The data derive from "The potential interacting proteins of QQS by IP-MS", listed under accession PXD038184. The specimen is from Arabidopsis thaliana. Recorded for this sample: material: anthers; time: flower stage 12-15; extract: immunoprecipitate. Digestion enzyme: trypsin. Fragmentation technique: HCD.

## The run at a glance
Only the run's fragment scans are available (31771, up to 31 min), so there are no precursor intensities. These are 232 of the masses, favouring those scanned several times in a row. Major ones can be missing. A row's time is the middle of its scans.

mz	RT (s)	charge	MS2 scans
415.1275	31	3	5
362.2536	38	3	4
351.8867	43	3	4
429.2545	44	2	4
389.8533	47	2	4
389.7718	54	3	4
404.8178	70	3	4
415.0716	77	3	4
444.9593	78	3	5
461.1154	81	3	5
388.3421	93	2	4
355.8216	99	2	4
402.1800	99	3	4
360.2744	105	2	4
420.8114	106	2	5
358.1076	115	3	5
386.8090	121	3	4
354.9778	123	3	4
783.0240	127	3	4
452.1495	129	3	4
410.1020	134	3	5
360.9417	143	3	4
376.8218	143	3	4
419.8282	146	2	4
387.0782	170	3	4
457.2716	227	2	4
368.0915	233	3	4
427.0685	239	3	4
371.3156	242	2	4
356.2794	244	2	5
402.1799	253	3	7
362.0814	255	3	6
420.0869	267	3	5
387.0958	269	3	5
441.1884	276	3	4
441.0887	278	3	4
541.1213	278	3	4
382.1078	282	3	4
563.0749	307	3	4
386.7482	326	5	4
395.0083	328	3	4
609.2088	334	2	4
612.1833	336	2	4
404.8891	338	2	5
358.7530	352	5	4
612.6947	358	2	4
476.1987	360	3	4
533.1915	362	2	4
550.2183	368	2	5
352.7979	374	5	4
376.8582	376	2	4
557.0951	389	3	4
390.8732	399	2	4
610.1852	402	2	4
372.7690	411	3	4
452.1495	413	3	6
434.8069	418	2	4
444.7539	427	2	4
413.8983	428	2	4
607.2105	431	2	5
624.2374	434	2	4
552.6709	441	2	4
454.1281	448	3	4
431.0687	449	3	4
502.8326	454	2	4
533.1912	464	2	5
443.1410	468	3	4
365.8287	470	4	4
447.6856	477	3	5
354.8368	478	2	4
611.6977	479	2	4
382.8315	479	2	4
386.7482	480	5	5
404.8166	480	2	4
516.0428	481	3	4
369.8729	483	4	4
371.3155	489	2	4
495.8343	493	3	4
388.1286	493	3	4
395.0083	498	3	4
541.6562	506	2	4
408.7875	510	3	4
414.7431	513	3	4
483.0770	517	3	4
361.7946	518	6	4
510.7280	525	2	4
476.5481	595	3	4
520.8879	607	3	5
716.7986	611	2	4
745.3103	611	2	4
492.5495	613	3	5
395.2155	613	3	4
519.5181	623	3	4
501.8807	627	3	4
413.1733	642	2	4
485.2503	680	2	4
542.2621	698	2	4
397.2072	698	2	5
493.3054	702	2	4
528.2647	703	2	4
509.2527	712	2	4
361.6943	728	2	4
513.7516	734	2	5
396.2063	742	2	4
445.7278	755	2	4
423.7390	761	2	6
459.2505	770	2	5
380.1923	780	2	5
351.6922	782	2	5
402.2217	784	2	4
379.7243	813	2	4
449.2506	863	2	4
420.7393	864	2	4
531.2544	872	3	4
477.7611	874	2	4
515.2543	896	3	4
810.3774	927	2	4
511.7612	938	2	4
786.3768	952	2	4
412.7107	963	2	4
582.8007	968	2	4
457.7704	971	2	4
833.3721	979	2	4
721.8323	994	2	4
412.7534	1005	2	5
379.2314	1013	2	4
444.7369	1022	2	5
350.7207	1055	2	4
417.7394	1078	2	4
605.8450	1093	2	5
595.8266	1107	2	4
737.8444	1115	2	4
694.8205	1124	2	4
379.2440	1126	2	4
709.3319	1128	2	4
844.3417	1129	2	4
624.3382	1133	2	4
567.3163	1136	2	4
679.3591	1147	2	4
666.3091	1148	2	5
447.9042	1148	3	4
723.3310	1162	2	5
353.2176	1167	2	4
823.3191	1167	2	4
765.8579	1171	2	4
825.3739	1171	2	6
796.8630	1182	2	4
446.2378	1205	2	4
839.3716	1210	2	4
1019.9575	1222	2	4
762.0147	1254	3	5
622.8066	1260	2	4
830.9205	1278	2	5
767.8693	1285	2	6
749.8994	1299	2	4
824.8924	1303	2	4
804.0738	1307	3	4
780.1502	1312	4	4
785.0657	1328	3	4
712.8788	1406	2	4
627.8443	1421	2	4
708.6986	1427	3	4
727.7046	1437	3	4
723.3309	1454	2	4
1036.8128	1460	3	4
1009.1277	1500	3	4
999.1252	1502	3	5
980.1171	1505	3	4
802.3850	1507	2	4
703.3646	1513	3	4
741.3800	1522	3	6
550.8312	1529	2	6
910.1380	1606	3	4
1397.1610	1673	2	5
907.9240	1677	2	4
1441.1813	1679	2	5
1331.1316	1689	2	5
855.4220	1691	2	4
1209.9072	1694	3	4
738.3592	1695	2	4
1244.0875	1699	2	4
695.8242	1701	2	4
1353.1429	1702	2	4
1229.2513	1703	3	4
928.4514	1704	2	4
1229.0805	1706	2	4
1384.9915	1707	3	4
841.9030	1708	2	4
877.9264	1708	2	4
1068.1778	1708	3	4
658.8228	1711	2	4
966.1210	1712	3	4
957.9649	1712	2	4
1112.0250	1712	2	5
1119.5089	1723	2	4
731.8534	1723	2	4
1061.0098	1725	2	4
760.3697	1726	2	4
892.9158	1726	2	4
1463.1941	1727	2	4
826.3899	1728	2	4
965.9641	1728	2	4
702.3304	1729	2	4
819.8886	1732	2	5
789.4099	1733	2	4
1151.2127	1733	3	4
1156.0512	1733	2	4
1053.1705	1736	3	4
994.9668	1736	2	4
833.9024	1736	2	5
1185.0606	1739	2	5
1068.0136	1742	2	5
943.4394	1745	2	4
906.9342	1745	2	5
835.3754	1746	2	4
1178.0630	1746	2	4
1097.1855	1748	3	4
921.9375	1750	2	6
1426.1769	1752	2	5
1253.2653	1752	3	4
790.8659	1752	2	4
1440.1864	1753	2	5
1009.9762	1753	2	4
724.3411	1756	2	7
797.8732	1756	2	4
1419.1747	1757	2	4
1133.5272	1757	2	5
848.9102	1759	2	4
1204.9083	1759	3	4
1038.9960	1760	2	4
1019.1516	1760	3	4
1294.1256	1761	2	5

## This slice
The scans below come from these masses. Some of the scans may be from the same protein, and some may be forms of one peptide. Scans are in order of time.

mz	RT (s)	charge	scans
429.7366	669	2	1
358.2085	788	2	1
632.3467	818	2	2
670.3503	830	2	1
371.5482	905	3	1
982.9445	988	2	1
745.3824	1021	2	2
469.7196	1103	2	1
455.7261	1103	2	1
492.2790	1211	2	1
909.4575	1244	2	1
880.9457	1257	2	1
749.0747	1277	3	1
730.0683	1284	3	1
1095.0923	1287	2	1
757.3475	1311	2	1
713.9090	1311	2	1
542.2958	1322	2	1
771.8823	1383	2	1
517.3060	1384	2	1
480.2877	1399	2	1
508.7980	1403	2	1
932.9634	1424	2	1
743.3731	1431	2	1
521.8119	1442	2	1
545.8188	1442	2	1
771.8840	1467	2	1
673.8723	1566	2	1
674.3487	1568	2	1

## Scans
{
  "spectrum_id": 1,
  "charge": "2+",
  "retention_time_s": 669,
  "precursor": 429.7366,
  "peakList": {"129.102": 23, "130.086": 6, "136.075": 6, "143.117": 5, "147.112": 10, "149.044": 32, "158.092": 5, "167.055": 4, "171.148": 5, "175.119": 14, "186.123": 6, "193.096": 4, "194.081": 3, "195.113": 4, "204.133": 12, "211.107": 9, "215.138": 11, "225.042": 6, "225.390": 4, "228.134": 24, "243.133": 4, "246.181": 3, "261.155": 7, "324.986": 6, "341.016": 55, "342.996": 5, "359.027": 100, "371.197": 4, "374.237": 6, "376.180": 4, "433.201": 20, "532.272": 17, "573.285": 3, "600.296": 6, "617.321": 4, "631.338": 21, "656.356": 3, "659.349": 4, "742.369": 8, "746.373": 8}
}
Interpreted peaks: y1-18 (129.102); y1-17 (130.086); y1 (147.112); y2-18 (186.123); y2 (204.133); b2-17 (211.107); b2 (228.134); y8-18^2 (371.197); y4 (376.180); y5 (433.201); y6 (532.272); y7 (631.338); y8-17 (742.369)
Likeliest peptide: VQVVGGDGK
Probability correct: 0.99

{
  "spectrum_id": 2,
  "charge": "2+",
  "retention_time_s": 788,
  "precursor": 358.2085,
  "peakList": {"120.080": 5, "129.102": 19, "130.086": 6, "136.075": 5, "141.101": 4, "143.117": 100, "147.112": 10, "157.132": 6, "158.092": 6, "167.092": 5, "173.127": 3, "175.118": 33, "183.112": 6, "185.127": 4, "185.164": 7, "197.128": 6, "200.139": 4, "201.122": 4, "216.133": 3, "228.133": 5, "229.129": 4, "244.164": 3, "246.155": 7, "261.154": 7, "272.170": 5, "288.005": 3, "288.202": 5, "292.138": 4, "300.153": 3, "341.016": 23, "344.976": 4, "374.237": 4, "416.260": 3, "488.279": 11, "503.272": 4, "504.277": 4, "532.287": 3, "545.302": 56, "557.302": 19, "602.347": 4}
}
Interpreted peaks: y1-17 (158.092); y1 (175.118); a3 (200.139); b3 (228.133); y2-17 (229.129); y2 (246.155); y4 (488.279)
Likeliest peptide: GAVEIAR
Probability correct: 0.50
Other contenders: GLEGALR - 0.05; anything else - 0.45

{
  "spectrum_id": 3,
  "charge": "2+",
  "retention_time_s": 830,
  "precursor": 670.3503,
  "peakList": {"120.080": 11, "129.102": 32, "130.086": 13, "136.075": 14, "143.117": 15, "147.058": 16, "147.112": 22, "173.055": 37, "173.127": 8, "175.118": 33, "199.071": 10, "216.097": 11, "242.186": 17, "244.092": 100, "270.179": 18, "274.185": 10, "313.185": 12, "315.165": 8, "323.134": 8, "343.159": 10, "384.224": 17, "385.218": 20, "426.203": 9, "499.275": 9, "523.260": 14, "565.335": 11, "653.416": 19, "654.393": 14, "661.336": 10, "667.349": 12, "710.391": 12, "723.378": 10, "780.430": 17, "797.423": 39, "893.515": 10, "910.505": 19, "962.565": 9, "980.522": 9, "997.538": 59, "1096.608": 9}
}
Interpreted peaks: y1-18 (129.102); y1-17 (130.086); y1 (147.112); b2 (173.055); a3 (216.097); b3 (244.092); a4 (315.165); b4 (343.159); y9^2 (499.275); y6 (710.391); y7 (797.423); y8 (910.505); y9 (997.538); y10 (1096.608)
Likeliest peptide: DGAVSLSANHLQK
Probability correct: 0.99

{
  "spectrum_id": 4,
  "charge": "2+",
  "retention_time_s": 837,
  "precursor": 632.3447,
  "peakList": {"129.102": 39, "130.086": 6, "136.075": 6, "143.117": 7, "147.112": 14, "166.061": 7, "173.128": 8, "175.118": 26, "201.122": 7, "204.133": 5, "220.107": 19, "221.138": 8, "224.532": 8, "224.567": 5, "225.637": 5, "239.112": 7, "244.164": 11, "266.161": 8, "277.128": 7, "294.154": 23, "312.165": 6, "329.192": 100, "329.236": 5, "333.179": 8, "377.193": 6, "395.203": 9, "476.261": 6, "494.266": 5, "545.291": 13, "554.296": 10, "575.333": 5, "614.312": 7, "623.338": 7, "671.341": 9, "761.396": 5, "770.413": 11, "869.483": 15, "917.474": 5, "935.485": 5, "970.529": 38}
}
Interpreted peaks: a1 (129.102); int TV-28 (173.128); y1 (175.118); int TV (201.122); int HT (239.112); a2 (266.161); b2 (294.154); y3-17 (312.165); y3 (329.192); b3-18 (377.193); b3 (395.203); b4-18 (476.261); b4 (494.266); b10^2 (545.291); y10^2 (554.296); b5-18 (575.333); prec-18^2 (623.338); y6 (671.341); y7 (770.413); y8 (869.483); b8-18 (917.474); b8 (935.485); y9 (970.529)
Likeliest peptide: (cam)-VHTVVLNDPGR
Probability correct: 0.75
Other contenders: VH(cam)TVVLNDPGR - 0.10; anything else - 0.15

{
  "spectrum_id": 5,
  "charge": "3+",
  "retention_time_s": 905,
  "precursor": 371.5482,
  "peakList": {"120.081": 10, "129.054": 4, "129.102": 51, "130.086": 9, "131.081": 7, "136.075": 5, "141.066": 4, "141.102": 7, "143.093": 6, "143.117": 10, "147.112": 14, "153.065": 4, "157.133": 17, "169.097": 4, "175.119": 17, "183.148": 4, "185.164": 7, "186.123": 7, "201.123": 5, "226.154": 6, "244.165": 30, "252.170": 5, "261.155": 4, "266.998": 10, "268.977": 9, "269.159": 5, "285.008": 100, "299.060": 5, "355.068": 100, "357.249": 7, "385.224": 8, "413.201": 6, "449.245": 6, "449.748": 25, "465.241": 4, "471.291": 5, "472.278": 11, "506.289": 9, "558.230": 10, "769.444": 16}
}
Interpreted peaks: y1-18 (129.102); y1-17 (130.086); a1 (131.081); y1 (147.112); y2-18 (226.154); y2 (244.165); y3 (357.249); y7^2 (385.224); y4 (472.278); y7 (769.444)
Likeliest peptide: (cam)-TGKPSLDLPK
Probability correct: 0.60
Other contenders: TGK(cam)PSLDLPK - 0.15; anything else - 0.25

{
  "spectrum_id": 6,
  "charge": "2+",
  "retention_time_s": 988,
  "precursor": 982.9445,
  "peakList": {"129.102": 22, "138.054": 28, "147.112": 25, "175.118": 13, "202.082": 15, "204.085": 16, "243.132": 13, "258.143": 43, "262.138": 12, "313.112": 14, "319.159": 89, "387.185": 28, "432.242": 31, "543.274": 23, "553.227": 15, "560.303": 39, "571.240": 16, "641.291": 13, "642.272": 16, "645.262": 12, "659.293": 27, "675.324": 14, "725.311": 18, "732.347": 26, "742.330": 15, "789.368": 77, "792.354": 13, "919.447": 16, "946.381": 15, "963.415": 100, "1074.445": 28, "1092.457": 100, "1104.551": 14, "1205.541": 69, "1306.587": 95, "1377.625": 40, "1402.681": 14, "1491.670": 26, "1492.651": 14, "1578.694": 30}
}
Interpreted peaks: y1-18 (129.102); y1 (147.112); int SN (202.082); int IE (243.132); b3 (258.143); y2 (262.138); y3 (319.159); b4 (387.185); y4 (432.242); y5-17 (543.274); y5 (560.303); b7-18 (641.291); b7-17 (642.272); b7 (659.293); y6 (675.324); y7 (732.347); b8-18 (742.330); y8 (789.368); y9-17 (946.381); y9 (963.415); y10-18 (1074.445); y10 (1092.457); y11 (1205.541); y12 (1306.587); y13 (1377.625); y14 (1491.670); y15 (1578.694)
Likeliest peptide: SGIESNATLEC(pam)GGDQIGDK
Probability correct: 0.90

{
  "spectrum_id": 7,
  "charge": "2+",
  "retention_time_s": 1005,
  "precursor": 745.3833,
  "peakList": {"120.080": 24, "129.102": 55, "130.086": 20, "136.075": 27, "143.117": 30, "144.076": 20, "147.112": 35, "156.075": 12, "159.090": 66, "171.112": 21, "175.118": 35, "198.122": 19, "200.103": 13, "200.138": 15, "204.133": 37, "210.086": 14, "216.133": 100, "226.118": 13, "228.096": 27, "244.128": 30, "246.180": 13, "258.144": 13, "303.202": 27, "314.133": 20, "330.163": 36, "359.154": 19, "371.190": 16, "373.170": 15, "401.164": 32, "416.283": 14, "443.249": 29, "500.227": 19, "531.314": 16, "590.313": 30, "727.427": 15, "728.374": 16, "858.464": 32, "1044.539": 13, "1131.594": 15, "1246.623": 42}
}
Interpreted peaks: y1-18 (129.102); y1-17 (130.086); y1 (147.112); a2 (216.133); b2-18 (226.118); b2 (244.128); b3 (359.154); int QEL (371.190); y7 (858.464); y10 (1131.594); y11 (1246.623)
Likeliest peptide: (cam)-SVDSSVINNQELK
Probability correct: 0.35
Other contenders: anything else - 0.65

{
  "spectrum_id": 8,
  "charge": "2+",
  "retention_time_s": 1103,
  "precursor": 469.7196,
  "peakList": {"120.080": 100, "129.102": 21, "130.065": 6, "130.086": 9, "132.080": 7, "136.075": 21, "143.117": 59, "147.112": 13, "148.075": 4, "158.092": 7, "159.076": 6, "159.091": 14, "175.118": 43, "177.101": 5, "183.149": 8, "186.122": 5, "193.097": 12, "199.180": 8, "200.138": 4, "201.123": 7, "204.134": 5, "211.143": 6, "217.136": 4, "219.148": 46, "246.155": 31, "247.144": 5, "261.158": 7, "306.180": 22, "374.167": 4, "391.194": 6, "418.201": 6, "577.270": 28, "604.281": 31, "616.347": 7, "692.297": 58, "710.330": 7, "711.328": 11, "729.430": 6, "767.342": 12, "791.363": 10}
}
Interpreted peaks: Imm-F (120.080); y1-17 (158.092); Imm-W (159.091); y1 (175.118); a2 (219.148); b2 (247.144); y3-17 (374.167); y3 (391.194); y4 (577.270); y5 (692.297); y6 (791.363)
Likeliest peptide: FVDWTDR
Probability correct: 0.99

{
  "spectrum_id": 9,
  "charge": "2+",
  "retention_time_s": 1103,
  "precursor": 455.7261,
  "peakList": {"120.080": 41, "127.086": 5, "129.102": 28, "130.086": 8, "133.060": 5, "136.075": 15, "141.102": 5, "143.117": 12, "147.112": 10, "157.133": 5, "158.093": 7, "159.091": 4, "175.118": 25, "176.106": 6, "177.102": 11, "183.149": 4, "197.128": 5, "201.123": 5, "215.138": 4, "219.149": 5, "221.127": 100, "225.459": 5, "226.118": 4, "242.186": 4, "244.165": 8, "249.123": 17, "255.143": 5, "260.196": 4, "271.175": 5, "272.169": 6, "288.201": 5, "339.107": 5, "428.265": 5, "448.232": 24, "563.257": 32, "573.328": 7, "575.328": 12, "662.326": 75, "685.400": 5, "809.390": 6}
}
Interpreted peaks: Imm-F (120.080); y1-17 (158.093); y1 (175.118); a2 (221.127); b2 (249.123); y2-17 (271.175); y2 (288.201); y3 (448.232); y4 (563.257); y5 (662.326); y6 (809.390)
Likeliest peptide: TFVDC(cam)LR
Probability correct: 0.99

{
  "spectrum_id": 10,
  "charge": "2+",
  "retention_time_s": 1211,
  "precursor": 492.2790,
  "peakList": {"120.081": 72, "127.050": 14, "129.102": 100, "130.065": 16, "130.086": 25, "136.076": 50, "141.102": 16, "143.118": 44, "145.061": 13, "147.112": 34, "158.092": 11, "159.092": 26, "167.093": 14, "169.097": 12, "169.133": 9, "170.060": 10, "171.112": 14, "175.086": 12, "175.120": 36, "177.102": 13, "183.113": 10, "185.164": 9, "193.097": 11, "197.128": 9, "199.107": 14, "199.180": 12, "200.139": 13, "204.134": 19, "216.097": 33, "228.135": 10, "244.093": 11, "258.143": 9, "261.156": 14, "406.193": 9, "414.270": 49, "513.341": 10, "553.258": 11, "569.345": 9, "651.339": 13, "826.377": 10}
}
Interpreted peaks: y1-18 (129.102); y1-17 (130.086); a1 (145.061); y1 (147.112); a2 (216.097); b2 (244.093); y4 (414.270); y5 (513.341); b5-17 (553.258)
Likeliest peptide: D(cam)ANIVPGIK
Probability correct: 0.35
Other contenders: (cam)-DANIVPGIK - 0.35; anything else - 0.30

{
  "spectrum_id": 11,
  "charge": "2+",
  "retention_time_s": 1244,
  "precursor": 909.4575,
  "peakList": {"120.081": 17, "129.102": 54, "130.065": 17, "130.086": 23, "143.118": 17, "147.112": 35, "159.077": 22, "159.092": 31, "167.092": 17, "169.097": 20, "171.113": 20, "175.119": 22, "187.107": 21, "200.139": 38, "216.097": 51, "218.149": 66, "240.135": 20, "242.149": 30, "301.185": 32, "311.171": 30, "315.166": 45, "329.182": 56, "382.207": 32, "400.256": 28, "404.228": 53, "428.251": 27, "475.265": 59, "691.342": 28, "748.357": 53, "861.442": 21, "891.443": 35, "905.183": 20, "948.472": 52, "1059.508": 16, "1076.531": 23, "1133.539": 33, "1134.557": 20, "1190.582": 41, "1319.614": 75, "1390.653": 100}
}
Interpreted peaks: y1-18 (129.102); y1-17 (130.086); int GL-28 (143.118); y1 (147.112); int SA (159.077); Imm-W (159.092); b2-18 (169.097); int GL (171.113); b2 (187.107); y2-18 (200.139); int QS (216.097); y2 (218.149); b3-18 (240.135); int AGL (242.149); int QSL-18 (311.171); b4 (315.166); int QSL (329.182); a5 (400.256); y3 (404.228); b5 (428.251); y4 (475.265); y6 (748.357); y7 (861.442); y8 (948.472); y9-17 (1059.508); y9 (1076.531); y10 (1190.582); y11 (1319.614); y12 (1390.653)
Likeliest peptide: VSAGLAENQSLSE(cam)AWAK
Probability correct: 0.75
Other contenders: anything else - 0.25

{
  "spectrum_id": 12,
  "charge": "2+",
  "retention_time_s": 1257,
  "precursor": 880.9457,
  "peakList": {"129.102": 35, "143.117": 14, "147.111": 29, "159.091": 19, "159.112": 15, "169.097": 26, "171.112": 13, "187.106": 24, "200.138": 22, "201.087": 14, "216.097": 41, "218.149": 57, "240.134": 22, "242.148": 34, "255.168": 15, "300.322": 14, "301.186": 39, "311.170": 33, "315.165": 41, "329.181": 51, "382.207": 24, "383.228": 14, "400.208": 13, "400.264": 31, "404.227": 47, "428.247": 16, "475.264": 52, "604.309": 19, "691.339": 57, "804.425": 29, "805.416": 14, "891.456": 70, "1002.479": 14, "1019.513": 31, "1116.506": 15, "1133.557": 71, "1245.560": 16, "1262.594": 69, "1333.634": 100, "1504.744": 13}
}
Interpreted peaks: y1-18 (129.102); int GL-28 (143.117); y1 (147.111); Imm-W (159.091); a2 (159.112); b2-18 (169.097); int GL (171.112); b2 (187.106); y2-18 (200.138); int AE (201.087); int QS (216.097); y2 (218.149); b3-18 (240.134); int AGL (242.148); int QSL-18 (311.170); b4 (315.165); int QSL (329.181); y3 (404.227); b5 (428.247); y4 (475.264); y5 (604.309); y6 (691.339); y7 (804.425); y8 (891.456); y9-17 (1002.479); y9 (1019.513); y10 (1133.557); y11-17 (1245.560); y11 (1262.594); y12 (1333.634)
Likeliest peptide: VSAGLAENQSLSEAWAK
Probability correct: 0.99

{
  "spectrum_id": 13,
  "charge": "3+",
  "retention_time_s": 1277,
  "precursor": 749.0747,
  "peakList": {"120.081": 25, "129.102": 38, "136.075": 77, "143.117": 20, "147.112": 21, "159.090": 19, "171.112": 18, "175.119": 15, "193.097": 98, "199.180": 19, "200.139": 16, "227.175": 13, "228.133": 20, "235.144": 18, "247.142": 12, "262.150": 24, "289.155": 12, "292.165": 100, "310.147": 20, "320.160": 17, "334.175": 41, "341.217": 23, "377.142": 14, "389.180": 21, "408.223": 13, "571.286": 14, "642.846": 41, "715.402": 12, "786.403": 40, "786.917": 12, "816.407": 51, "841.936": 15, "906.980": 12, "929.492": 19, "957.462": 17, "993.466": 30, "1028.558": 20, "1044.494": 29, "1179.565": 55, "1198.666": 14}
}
Interpreted peaks: y1-18 (129.102); Imm-Y (136.075); a2 (143.117); y1 (147.112); b2 (171.112); b3 (334.175); int VLQ (341.217); y6 (816.407); y16-17^2 (841.936); y17^2 (906.980); y7 (929.492); y8 (1028.558); y10 (1198.666)
Likeliest peptide: VAYVLQGSGTAGIVLPEKE(cam)EK
Probability correct: 0.10
Other contenders: VAYVLQGSGTAGIVLPE(cam)KEEK - 0.10; VAYVLQGSGTAGIVLPEKEE(cam)K - 0.10; anything else - 0.70

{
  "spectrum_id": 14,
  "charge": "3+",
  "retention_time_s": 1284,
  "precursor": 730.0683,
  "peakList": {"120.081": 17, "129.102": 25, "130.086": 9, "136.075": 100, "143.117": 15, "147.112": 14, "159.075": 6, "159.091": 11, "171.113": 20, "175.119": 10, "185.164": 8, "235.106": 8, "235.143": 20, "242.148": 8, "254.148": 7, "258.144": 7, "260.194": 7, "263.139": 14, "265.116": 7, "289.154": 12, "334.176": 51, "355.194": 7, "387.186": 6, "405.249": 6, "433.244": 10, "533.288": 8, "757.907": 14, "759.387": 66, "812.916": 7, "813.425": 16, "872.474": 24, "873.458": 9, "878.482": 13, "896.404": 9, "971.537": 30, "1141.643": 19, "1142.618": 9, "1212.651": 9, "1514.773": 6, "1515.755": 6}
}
Interpreted peaks: y1-18 (129.102); y1-17 (130.086); Imm-Y (136.075); a2 (143.117); y1 (147.112); int GT (159.075); b2 (171.113); int AY (235.106); int YV-28 (235.143); int LQ (242.148); y2-18 (258.144); int YV (263.139); b3 (334.176); int PEK (355.194); y3-18 (387.186); a4 (405.249); b4 (433.244); y4 (533.288); y15^2 (757.907); y6 (759.387); y16-17^2 (813.425); y7 (872.474); y17^2 (878.482); y8 (971.537); y10 (1141.643)
Likeliest peptide: VAYVLQGSGTAGIVLPEKEEK
Probability correct: 0.99

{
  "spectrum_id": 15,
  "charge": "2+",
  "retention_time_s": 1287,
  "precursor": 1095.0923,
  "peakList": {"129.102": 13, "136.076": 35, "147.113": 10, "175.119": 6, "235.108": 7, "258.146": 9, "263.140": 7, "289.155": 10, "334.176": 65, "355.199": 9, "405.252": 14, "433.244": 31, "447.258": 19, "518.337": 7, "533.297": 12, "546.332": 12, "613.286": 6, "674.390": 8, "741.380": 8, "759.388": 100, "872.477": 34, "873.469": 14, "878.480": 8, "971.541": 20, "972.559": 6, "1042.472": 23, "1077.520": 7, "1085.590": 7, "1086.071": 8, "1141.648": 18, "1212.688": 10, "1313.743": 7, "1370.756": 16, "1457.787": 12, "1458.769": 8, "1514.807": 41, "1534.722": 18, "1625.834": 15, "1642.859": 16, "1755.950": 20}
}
Interpreted peaks: y1-18 (129.102); Imm-Y (136.076); y1 (147.113); int AY (235.108); y2-18 (258.146); int YV (263.140); b3 (334.176); int PEK (355.199); a4 (405.252); b4 (433.244); int AYVL (447.258); a5 (518.337); y4 (533.297); b5 (546.332); int PEKEE (613.286); b6 (674.390); y6-18 (741.380); y6 (759.388); y7 (872.477); y17^2 (878.480); y8 (971.541); prec-18^2 (1085.590); y10 (1141.648); y11 (1212.688); y12 (1313.743); y13 (1370.756); y14 (1457.787); y15 (1514.807); y16-17 (1625.834); y16 (1642.859); y17 (1755.950)
Likeliest peptide: VAYVLQGSGTAGIVLPEKEEK as its M+1 isotope
Probability correct: 0.99

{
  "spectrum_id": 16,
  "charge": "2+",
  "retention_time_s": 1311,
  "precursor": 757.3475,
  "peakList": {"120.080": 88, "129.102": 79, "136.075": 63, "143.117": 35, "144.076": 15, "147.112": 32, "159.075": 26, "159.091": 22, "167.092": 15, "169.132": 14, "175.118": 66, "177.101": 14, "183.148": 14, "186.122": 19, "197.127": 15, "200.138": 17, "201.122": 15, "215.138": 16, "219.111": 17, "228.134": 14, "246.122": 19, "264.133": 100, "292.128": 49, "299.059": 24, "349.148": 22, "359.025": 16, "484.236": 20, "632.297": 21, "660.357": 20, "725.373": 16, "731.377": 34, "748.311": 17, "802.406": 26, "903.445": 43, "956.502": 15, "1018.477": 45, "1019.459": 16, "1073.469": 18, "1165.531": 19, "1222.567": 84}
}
Interpreted peaks: Imm-F (120.080); y1 (175.118); a2 (264.133); b2 (292.128); b3 (349.148); y5 (632.297); y6 (731.377); y7 (802.406); y8 (903.445); y9 (1018.477); y10 (1165.531); y11 (1222.567)
Likeliest peptide: (cam)-SFGFDTAVEEAQR
Probability correct: 0.45
Other contenders: anything else - 0.55

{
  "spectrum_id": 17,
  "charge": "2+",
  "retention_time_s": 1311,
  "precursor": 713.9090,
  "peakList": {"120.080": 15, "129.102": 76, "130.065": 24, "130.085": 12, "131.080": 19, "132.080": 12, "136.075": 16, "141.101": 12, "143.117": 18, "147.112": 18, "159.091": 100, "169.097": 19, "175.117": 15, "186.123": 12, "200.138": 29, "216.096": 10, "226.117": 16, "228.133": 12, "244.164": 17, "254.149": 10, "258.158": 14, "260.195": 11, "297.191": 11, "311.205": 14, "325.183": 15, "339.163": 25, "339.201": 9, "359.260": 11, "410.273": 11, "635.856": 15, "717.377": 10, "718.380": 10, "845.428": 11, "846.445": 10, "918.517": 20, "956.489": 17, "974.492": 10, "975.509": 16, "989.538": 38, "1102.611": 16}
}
Interpreted peaks: a2 (129.102); y1-17 (130.085); y1 (147.112); int GPA (226.117); b3 (254.149); y2 (260.195); a4 (297.191); b4 (325.183); int GPAL (339.201); y3 (359.260); y12^2 (635.856); y8 (918.517); y9 (989.538); y10 (1102.611)
Likeliest peptide: VGPALAC(pam)GNTIVLK
Probability correct: 0.70
Other contenders: anything else - 0.30

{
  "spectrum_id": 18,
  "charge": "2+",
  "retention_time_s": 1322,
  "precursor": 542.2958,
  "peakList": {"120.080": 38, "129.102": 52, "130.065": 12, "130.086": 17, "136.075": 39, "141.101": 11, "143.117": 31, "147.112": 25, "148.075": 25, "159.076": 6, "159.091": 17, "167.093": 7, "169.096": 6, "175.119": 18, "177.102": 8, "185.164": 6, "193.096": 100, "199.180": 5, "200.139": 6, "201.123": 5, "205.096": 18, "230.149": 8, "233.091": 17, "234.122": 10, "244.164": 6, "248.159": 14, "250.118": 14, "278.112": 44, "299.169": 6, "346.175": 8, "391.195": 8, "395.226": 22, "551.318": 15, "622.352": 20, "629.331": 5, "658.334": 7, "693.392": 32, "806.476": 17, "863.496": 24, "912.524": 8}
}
Interpreted peaks: Imm-F (120.080); y1-18 (129.102); y1-17 (130.086); Imm-Y (136.075); y1 (147.112); a1 (193.096); y2-18 (230.149); y2 (248.159); a2 (250.118); b2 (278.112); int AAGV (299.169); b3 (391.195); y3 (395.226); y5 (551.318); y6 (622.352); y7 (693.392); y8 (806.476); y9 (863.496)
Likeliest peptide: (cam)-YGLAAGVFTK
Probability correct: 0.85
Other contenders: anything else - 0.15

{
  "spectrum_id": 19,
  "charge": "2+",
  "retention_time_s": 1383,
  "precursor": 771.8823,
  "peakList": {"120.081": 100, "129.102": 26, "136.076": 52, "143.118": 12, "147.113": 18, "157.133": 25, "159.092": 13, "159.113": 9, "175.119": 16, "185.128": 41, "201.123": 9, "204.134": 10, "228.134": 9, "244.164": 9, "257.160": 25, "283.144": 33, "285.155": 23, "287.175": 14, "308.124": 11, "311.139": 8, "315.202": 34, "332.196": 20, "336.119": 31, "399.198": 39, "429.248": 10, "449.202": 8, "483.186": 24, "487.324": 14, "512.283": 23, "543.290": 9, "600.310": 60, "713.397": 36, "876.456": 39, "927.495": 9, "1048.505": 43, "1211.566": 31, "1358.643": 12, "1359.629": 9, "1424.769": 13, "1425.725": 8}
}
Interpreted peaks: Imm-F (120.081); y1-18 (129.102); Imm-Y (136.076); y1 (147.113); a2 (157.133); b2 (185.128); y2-17 (201.123); int FY-28 (283.144); int IGN (285.155); int YD(cam)-28 (308.124); int FY (311.139); y3 (315.202); b3 (332.196); int YD(cam) (336.119); int IGNN (399.198); y4 (429.248); int D(cam)YI (449.202); int FYD(cam) (483.186); y5 (543.290); y6 (600.310); y7 (713.397); y8 (876.456); y9 (1048.505); y10 (1211.566); y11 (1358.643)
Likeliest peptide: LAFYD(cam)YIGNNPAK
Probability correct: 0.90

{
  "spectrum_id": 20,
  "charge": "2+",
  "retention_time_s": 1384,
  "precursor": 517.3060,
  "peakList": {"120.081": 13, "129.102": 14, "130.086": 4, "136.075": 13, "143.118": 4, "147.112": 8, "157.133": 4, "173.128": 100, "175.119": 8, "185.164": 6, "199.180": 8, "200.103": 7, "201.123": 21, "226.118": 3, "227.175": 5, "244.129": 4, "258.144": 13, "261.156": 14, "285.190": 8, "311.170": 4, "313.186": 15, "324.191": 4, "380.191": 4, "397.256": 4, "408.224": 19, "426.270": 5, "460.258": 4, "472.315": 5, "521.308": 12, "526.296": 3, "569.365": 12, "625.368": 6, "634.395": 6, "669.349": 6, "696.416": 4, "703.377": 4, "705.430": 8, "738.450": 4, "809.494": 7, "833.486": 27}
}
Interpreted peaks: Imm-F (120.081); y1-18 (129.102); y1-17 (130.086); y1 (147.112); a2 (173.128); int II-28 (199.180); int GAA (200.103); b2 (201.123); int II (227.175); y2-17 (244.129); b3 (258.144); y2 (261.156); b4-18 (311.170); int LGAA (313.186); y3 (408.224); y4 (521.308); y5 (634.395); y6 (705.430); y8 (833.486)
Likeliest peptide: SLGAAIIFNK
Probability correct: 0.99

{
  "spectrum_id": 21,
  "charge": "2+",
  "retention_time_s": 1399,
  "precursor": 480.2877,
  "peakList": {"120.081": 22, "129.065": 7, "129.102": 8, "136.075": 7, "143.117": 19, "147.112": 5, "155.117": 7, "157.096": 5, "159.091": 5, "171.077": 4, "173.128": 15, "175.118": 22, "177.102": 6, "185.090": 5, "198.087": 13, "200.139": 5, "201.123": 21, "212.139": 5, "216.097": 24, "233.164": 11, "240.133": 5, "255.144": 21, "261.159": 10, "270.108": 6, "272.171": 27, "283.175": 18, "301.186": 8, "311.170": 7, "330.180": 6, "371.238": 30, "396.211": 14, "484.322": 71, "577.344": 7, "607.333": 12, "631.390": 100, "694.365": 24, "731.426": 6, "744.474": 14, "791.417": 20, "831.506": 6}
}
Interpreted peaks: Imm-F (120.081); b2 (129.065); int SL-28 (173.128); y1 (175.118); b3-18 (198.087); int SL (201.123); b3 (216.097); int LF-28 (233.164); y2-17 (255.144); int LF (261.159); y2 (272.171); b4-18 (311.170); y3 (371.238); y4 (484.322); y5 (631.390); y6 (744.474); y7 (831.506)
Likeliest peptide: AGSLFIVPR
Probability correct: 0.99

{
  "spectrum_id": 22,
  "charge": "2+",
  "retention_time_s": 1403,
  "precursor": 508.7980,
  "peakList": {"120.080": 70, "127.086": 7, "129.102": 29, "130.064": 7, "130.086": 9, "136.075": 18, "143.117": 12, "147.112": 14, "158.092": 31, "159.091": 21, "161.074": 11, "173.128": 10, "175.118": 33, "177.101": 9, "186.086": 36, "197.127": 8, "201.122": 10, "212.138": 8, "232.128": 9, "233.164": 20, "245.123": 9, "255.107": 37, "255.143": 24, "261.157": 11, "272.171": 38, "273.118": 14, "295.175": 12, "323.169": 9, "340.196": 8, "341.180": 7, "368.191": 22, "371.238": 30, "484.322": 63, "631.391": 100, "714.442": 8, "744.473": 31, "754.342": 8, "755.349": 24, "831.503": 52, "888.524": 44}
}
Compared with scan 21, this peptide measures about 57.02 Da heavier. Shared peaks include scan 21's y1, y2, y3, y4, y5, y6 and y7. Shifted by that mass: that scan's b2 to 186.086, b3 to 273.118.
Interpreted peaks: Imm-F (120.080); a2 (158.092); int SL-28 (173.128); y1 (175.118); b2 (186.086); int VP (197.127); int SL (201.122); int LF-28 (233.164); a3 (245.123); b3-18 (255.107); y2-17 (255.143); int LF (261.157); y2 (272.171); b3 (273.118); b4-18 (368.191); y3 (371.238); y4 (484.322); y5 (631.391); y6 (744.473); y7 (831.503); y8 (888.524)
Likeliest peptide: (cam)-AGSLFIVPR
Probability correct: 0.90

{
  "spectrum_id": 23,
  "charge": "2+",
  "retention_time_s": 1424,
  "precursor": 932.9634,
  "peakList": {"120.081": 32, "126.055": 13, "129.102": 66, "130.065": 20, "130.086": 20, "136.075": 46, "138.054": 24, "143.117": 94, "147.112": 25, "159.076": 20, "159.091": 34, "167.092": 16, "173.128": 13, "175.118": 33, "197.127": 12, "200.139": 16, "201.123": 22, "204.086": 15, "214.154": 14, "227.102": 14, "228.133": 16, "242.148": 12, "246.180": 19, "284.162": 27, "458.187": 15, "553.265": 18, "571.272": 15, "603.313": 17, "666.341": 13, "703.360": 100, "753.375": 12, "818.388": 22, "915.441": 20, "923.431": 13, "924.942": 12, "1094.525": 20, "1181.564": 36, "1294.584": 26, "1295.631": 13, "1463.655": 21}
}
Interpreted peaks: y1-18 (129.102); y1-17 (130.086); Imm-Y (136.075); a1 (143.117); y1 (147.112); int TG (159.076); int LS-28 (173.128); int LS (201.123); y2 (246.180); int PSTGD (458.187); b5-18 (553.265); b5 (571.272); b6-18 (666.341); y7 (703.360); b7-18 (753.375); y8 (818.388); y10 (1094.525); y11 (1181.564)
Likeliest peptide: (cam)-LPDSTLSYLDPSTGDVK
Probability correct: 0.30
Other contenders: LPD(cam)STLSYLDPSTGDVK - 0.05; anything else - 0.65

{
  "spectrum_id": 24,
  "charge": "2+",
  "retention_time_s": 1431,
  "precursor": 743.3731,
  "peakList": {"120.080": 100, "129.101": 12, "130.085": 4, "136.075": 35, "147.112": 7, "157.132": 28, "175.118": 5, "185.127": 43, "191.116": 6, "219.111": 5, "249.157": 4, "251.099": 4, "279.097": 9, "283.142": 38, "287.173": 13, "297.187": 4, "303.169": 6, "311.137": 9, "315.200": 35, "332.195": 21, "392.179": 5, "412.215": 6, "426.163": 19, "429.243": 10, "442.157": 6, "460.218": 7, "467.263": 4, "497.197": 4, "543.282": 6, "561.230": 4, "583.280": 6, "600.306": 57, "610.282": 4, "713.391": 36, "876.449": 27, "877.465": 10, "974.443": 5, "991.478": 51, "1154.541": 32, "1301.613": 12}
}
Compared with scan 19, this peptide measures about 57.02 Da lighter. Shared peaks include scan 19's b3, y1, y3, y4, y5, y6, y7 and y8. Moved by the same mass: scan 19's y9 to 991.478, y10 to 1154.541, y11 to 1301.613.
Interpreted peaks: Imm-F (120.080); y1-18 (129.101); y1-17 (130.085); Imm-Y (136.075); y1 (147.112); a2 (157.132); b2 (185.127); int AF-28 (191.116); int AF (219.111); int YD-28 (251.099); int YD (279.097); int FY-28 (283.142); int FY (311.137); y3 (315.200); b3 (332.195); int DYI (392.179); y4-17 (412.215); int FYD (426.163); y4 (429.243); int YDY (442.157); int AFYD (497.197); y5 (543.282); y6-17 (583.280); y6 (600.306); b5 (610.282); y7 (713.391); y8 (876.449); y9-17 (974.443); y9 (991.478); y10 (1154.541); y11 (1301.613)
Likeliest peptide: LAFYDYIGNNPAK
Probability correct: 0.99

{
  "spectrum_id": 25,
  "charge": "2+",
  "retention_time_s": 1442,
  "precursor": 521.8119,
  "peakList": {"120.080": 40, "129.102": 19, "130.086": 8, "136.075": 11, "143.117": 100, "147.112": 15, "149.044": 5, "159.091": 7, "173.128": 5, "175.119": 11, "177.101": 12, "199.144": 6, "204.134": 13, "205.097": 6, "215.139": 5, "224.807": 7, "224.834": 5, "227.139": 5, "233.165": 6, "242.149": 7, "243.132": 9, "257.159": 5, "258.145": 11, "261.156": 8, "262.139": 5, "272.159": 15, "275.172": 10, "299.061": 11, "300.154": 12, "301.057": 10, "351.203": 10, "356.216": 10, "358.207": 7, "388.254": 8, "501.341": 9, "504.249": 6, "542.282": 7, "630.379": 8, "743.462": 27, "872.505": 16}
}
Interpreted peaks: y1-18 (129.102); y1-17 (130.086); a1 (143.117); y1 (147.112); int EL-28 (215.139); int LQ (242.149); int EL (243.132); y2-18 (257.159); y2-17 (258.145); a2 (272.159); y2 (275.172); b2 (300.154); int LEL (356.216); y3 (388.254); y4 (501.341); b4 (542.282); y5 (630.379); y6 (743.462); y7 (872.505)
Likeliest peptide: (cam)-IELELLQK
Probability correct: 0.85
Other contenders: anything else - 0.15

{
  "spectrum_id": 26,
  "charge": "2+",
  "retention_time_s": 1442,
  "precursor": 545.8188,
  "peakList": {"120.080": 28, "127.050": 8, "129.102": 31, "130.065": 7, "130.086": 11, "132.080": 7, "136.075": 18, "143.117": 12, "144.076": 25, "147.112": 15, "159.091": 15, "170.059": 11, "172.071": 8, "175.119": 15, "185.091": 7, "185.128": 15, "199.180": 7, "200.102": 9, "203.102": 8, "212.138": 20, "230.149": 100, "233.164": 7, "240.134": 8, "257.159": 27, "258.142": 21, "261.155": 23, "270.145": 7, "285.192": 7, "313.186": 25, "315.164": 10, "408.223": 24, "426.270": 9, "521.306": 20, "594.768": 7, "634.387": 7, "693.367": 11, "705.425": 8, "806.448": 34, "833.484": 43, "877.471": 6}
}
Against scan 20, the neutral mass is about 57.03 Da heavier. The peaks in common include that scan's y1, y2, y3, y4, y5, y6 and y8. Moved by the same mass: scan 20's b2 to 258.142, b3 to 315.164.
Interpreted peaks: Imm-F (120.080); y1-18 (129.102); y1-17 (130.086); y1 (147.112); int AI (185.128); int GAA (200.102); a2 (230.149); b2-18 (240.134); b2 (258.142); y2 (261.155); int LGAA (313.186); b3 (315.164); y3 (408.223); y4 (521.306); y5 (634.387); y6 (705.425); y8 (833.484)
Likeliest peptide: (cam)-SLGAAIIFNK
Probability correct: 0.60
Other contenders: anything else - 0.40

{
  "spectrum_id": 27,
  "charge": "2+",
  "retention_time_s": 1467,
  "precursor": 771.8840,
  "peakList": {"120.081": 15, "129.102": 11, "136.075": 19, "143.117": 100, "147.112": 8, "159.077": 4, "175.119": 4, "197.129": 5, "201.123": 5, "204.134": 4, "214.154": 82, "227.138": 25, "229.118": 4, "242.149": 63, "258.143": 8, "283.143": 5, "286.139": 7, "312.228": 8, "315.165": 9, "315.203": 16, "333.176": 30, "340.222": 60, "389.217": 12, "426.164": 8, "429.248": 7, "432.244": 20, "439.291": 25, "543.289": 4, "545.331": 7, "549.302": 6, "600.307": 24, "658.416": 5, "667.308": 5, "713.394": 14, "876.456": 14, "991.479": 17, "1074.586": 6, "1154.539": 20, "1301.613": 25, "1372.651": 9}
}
The same precursor as scan 19. A modification may sit on another residue here, which would move the fragments between the two sites. The peaks in common include that scan's y1, y3, y4, y5, y6, y7 and y8.
Interpreted peaks: Imm-F (120.081); y1-18 (129.102); Imm-Y (136.075); a1 (143.117); y1 (147.112); y2-17 (201.123); a2 (214.154); b2 (242.149); y3 (315.203); b3 (389.217); int FYD (426.164); y4 (429.248); y5 (543.289); y6 (600.307); b5 (667.308); y7 (713.394); y8 (876.456); y9 (991.479); y10 (1154.539); y11 (1301.613); y12 (1372.651)
Likeliest peptide: (cam)-LAFYDYIGNNPAK
Probability correct: 0.85
Other contenders: anything else - 0.15

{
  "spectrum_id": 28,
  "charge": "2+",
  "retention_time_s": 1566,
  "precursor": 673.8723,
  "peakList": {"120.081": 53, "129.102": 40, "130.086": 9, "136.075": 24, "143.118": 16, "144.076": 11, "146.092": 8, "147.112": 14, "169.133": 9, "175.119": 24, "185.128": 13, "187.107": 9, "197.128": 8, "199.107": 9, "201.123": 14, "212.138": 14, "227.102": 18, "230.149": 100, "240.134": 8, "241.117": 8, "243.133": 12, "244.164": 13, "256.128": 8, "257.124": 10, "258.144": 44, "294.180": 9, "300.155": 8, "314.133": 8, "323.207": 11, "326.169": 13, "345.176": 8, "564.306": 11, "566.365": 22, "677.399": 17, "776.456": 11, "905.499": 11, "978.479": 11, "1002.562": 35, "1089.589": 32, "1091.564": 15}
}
Interpreted peaks: Imm-F (120.081); y1-18 (129.102); y1-17 (130.086); y1 (147.112); int PE-28 (199.107); int LS (201.123); int PE (227.102); a2 (230.149); b2-18 (240.134); b2 (258.144); y2 (294.180); int SPE (314.133); int PEV (326.169); b3 (345.176); y5 (564.306); y6 (677.399); y7 (776.456); y8 (905.499); y9 (1002.562); y10 (1089.589)
Likeliest peptide: (cam)-SLSPEVLQAAFK
Probability correct: 0.60
Other contenders: anything else - 0.40

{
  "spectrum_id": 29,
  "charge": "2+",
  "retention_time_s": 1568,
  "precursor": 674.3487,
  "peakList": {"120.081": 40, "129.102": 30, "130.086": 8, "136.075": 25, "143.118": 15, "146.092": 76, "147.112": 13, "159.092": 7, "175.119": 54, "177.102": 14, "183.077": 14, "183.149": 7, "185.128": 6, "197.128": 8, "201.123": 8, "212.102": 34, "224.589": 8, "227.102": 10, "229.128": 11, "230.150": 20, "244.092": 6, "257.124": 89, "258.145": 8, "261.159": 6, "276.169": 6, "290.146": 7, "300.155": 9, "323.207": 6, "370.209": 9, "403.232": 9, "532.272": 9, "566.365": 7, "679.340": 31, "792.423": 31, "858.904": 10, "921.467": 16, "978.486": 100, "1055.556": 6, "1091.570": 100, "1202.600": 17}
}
Interpreted peaks: Imm-F (120.081); y1 (175.119); a2 (229.128); b2 (257.124); int IF (261.159); y2 (290.146); int LGE (300.155); b3 (370.209); y3 (403.232); y4 (532.272); y5 (679.340); y6 (792.423); y7 (921.467); y8 (978.486); y9 (1091.570); y10-17 (1202.600)
Likeliest peptide: (cam)-AQLGEIFELDR
Probability correct: 0.70
Other contenders: anything else - 0.30

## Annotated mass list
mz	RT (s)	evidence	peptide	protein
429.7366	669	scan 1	VQVVGGDGK	At1g07750/F24B9_13 (Q9LQQ3)
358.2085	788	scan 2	GAVEIAR (uncertain)	-
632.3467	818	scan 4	(cam)-VHTVVLNDPGR (site uncertain)	psbB
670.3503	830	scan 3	DGAVSLSANHLQK	RPN2
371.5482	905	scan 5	(cam)-TGKPSLDLPK (uncertain)	psbB, if the peptide is right
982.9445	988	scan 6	SGIESNATLEC(pam)GGDQIGDK	ALDH2B4
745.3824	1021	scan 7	(cam)-SVDSSVINNQELK (only a guess)	RPN2, if the peptide is right
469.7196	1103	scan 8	FVDWTDR	At1g62640
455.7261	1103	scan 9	TFVDC(cam)LR	FBA3
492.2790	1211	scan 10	D(cam)ANIVPGIK (only a guess)	FBA3, if the peptide is right
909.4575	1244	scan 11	VSAGLAENQSLSE(cam)AWAK (uncertain)	psbB, if the peptide is right
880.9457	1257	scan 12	VSAGLAENQSLSEAWAK	psbB
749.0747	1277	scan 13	VAYVLQGSGTAGIVLPEKE(cam)EK (only a guess)	At1g07750/F24B9_13 (Q9LQQ3), if the peptide is right
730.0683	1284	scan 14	VAYVLQGSGTAGIVLPEKEEK	At1g07750/F24B9_13 (Q9LQQ3)
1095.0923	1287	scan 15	VAYVLQGSGTAGIVLPEKEEK as its M+1 isotope	At1g07750/F24B9_13 (Q9LQQ3)
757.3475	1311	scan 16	(cam)-SFGFDTAVEEAQR (only a guess)	PFK7 (or a close relative), if the peptide is right
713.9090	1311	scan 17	VGPALAC(pam)GNTIVLK (uncertain)	ALDH2B4, if the peptide is right
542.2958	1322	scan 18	(cam)-YGLAAGVFTK	ALDH2B4
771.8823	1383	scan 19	LAFYD(cam)YIGNNPAK	psbB
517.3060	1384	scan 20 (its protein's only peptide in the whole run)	SLGAAIIFNK	PIP1-2 (rests on one peptide)
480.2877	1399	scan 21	AGSLFIVPR	At1g07750/F24B9_13 (Q9LQQ3)
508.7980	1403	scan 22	(cam)-AGSLFIVPR	At1g07750/F24B9_13 (Q9LQQ3)
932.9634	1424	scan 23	(cam)-LPDSTLSYLDPSTGDVK (only a guess)	PRXIIE, if the peptide is right
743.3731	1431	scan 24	LAFYDYIGNNPAK	psbB
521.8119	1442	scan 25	(cam)-IELELLQK	YchF1
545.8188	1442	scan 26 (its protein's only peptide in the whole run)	(cam)-SLGAAIIFNK (uncertain)	PIP1-2, if the peptide is right (rests on one peptide)
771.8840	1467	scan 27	(cam)-LAFYDYIGNNPAK	psbB
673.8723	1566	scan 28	(cam)-SLSPEVLQAAFK (uncertain)	At1g07750/F24B9_13 (Q9LQQ3), if the peptide is right
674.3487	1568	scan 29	(cam)-AQLGEIFELDR (uncertain)	psbB, if the peptide is right

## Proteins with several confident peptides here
- Scans 1, 14, 15, 21 and 22: 3 peptides of At1g07750/F24B9_13 (At1g07750, Q9LQQ3). These scans cover residues 60-80, 258-266 and 275-283 of its 356 residues. Scans 13 and 28 may belong here too.
- Scans 4, 12, 19, 24 and 27: 3 peptides of Photosystem II CP47 reaction center protein (psbB, P56777). These scans cover residues 8-18, 288-304 and 309-321 of its 508 residues. Scans 5, 11 and 29 may belong here too.
- Scans 6 and 18: 2 peptides of Aldehyde dehydrogenase family 2 member B4, mitochondrial (ALDH2B4, Q9SU63). These scans cover residues 396-414 and 462-471 of its 538 residues. Scan 17 may belong here too.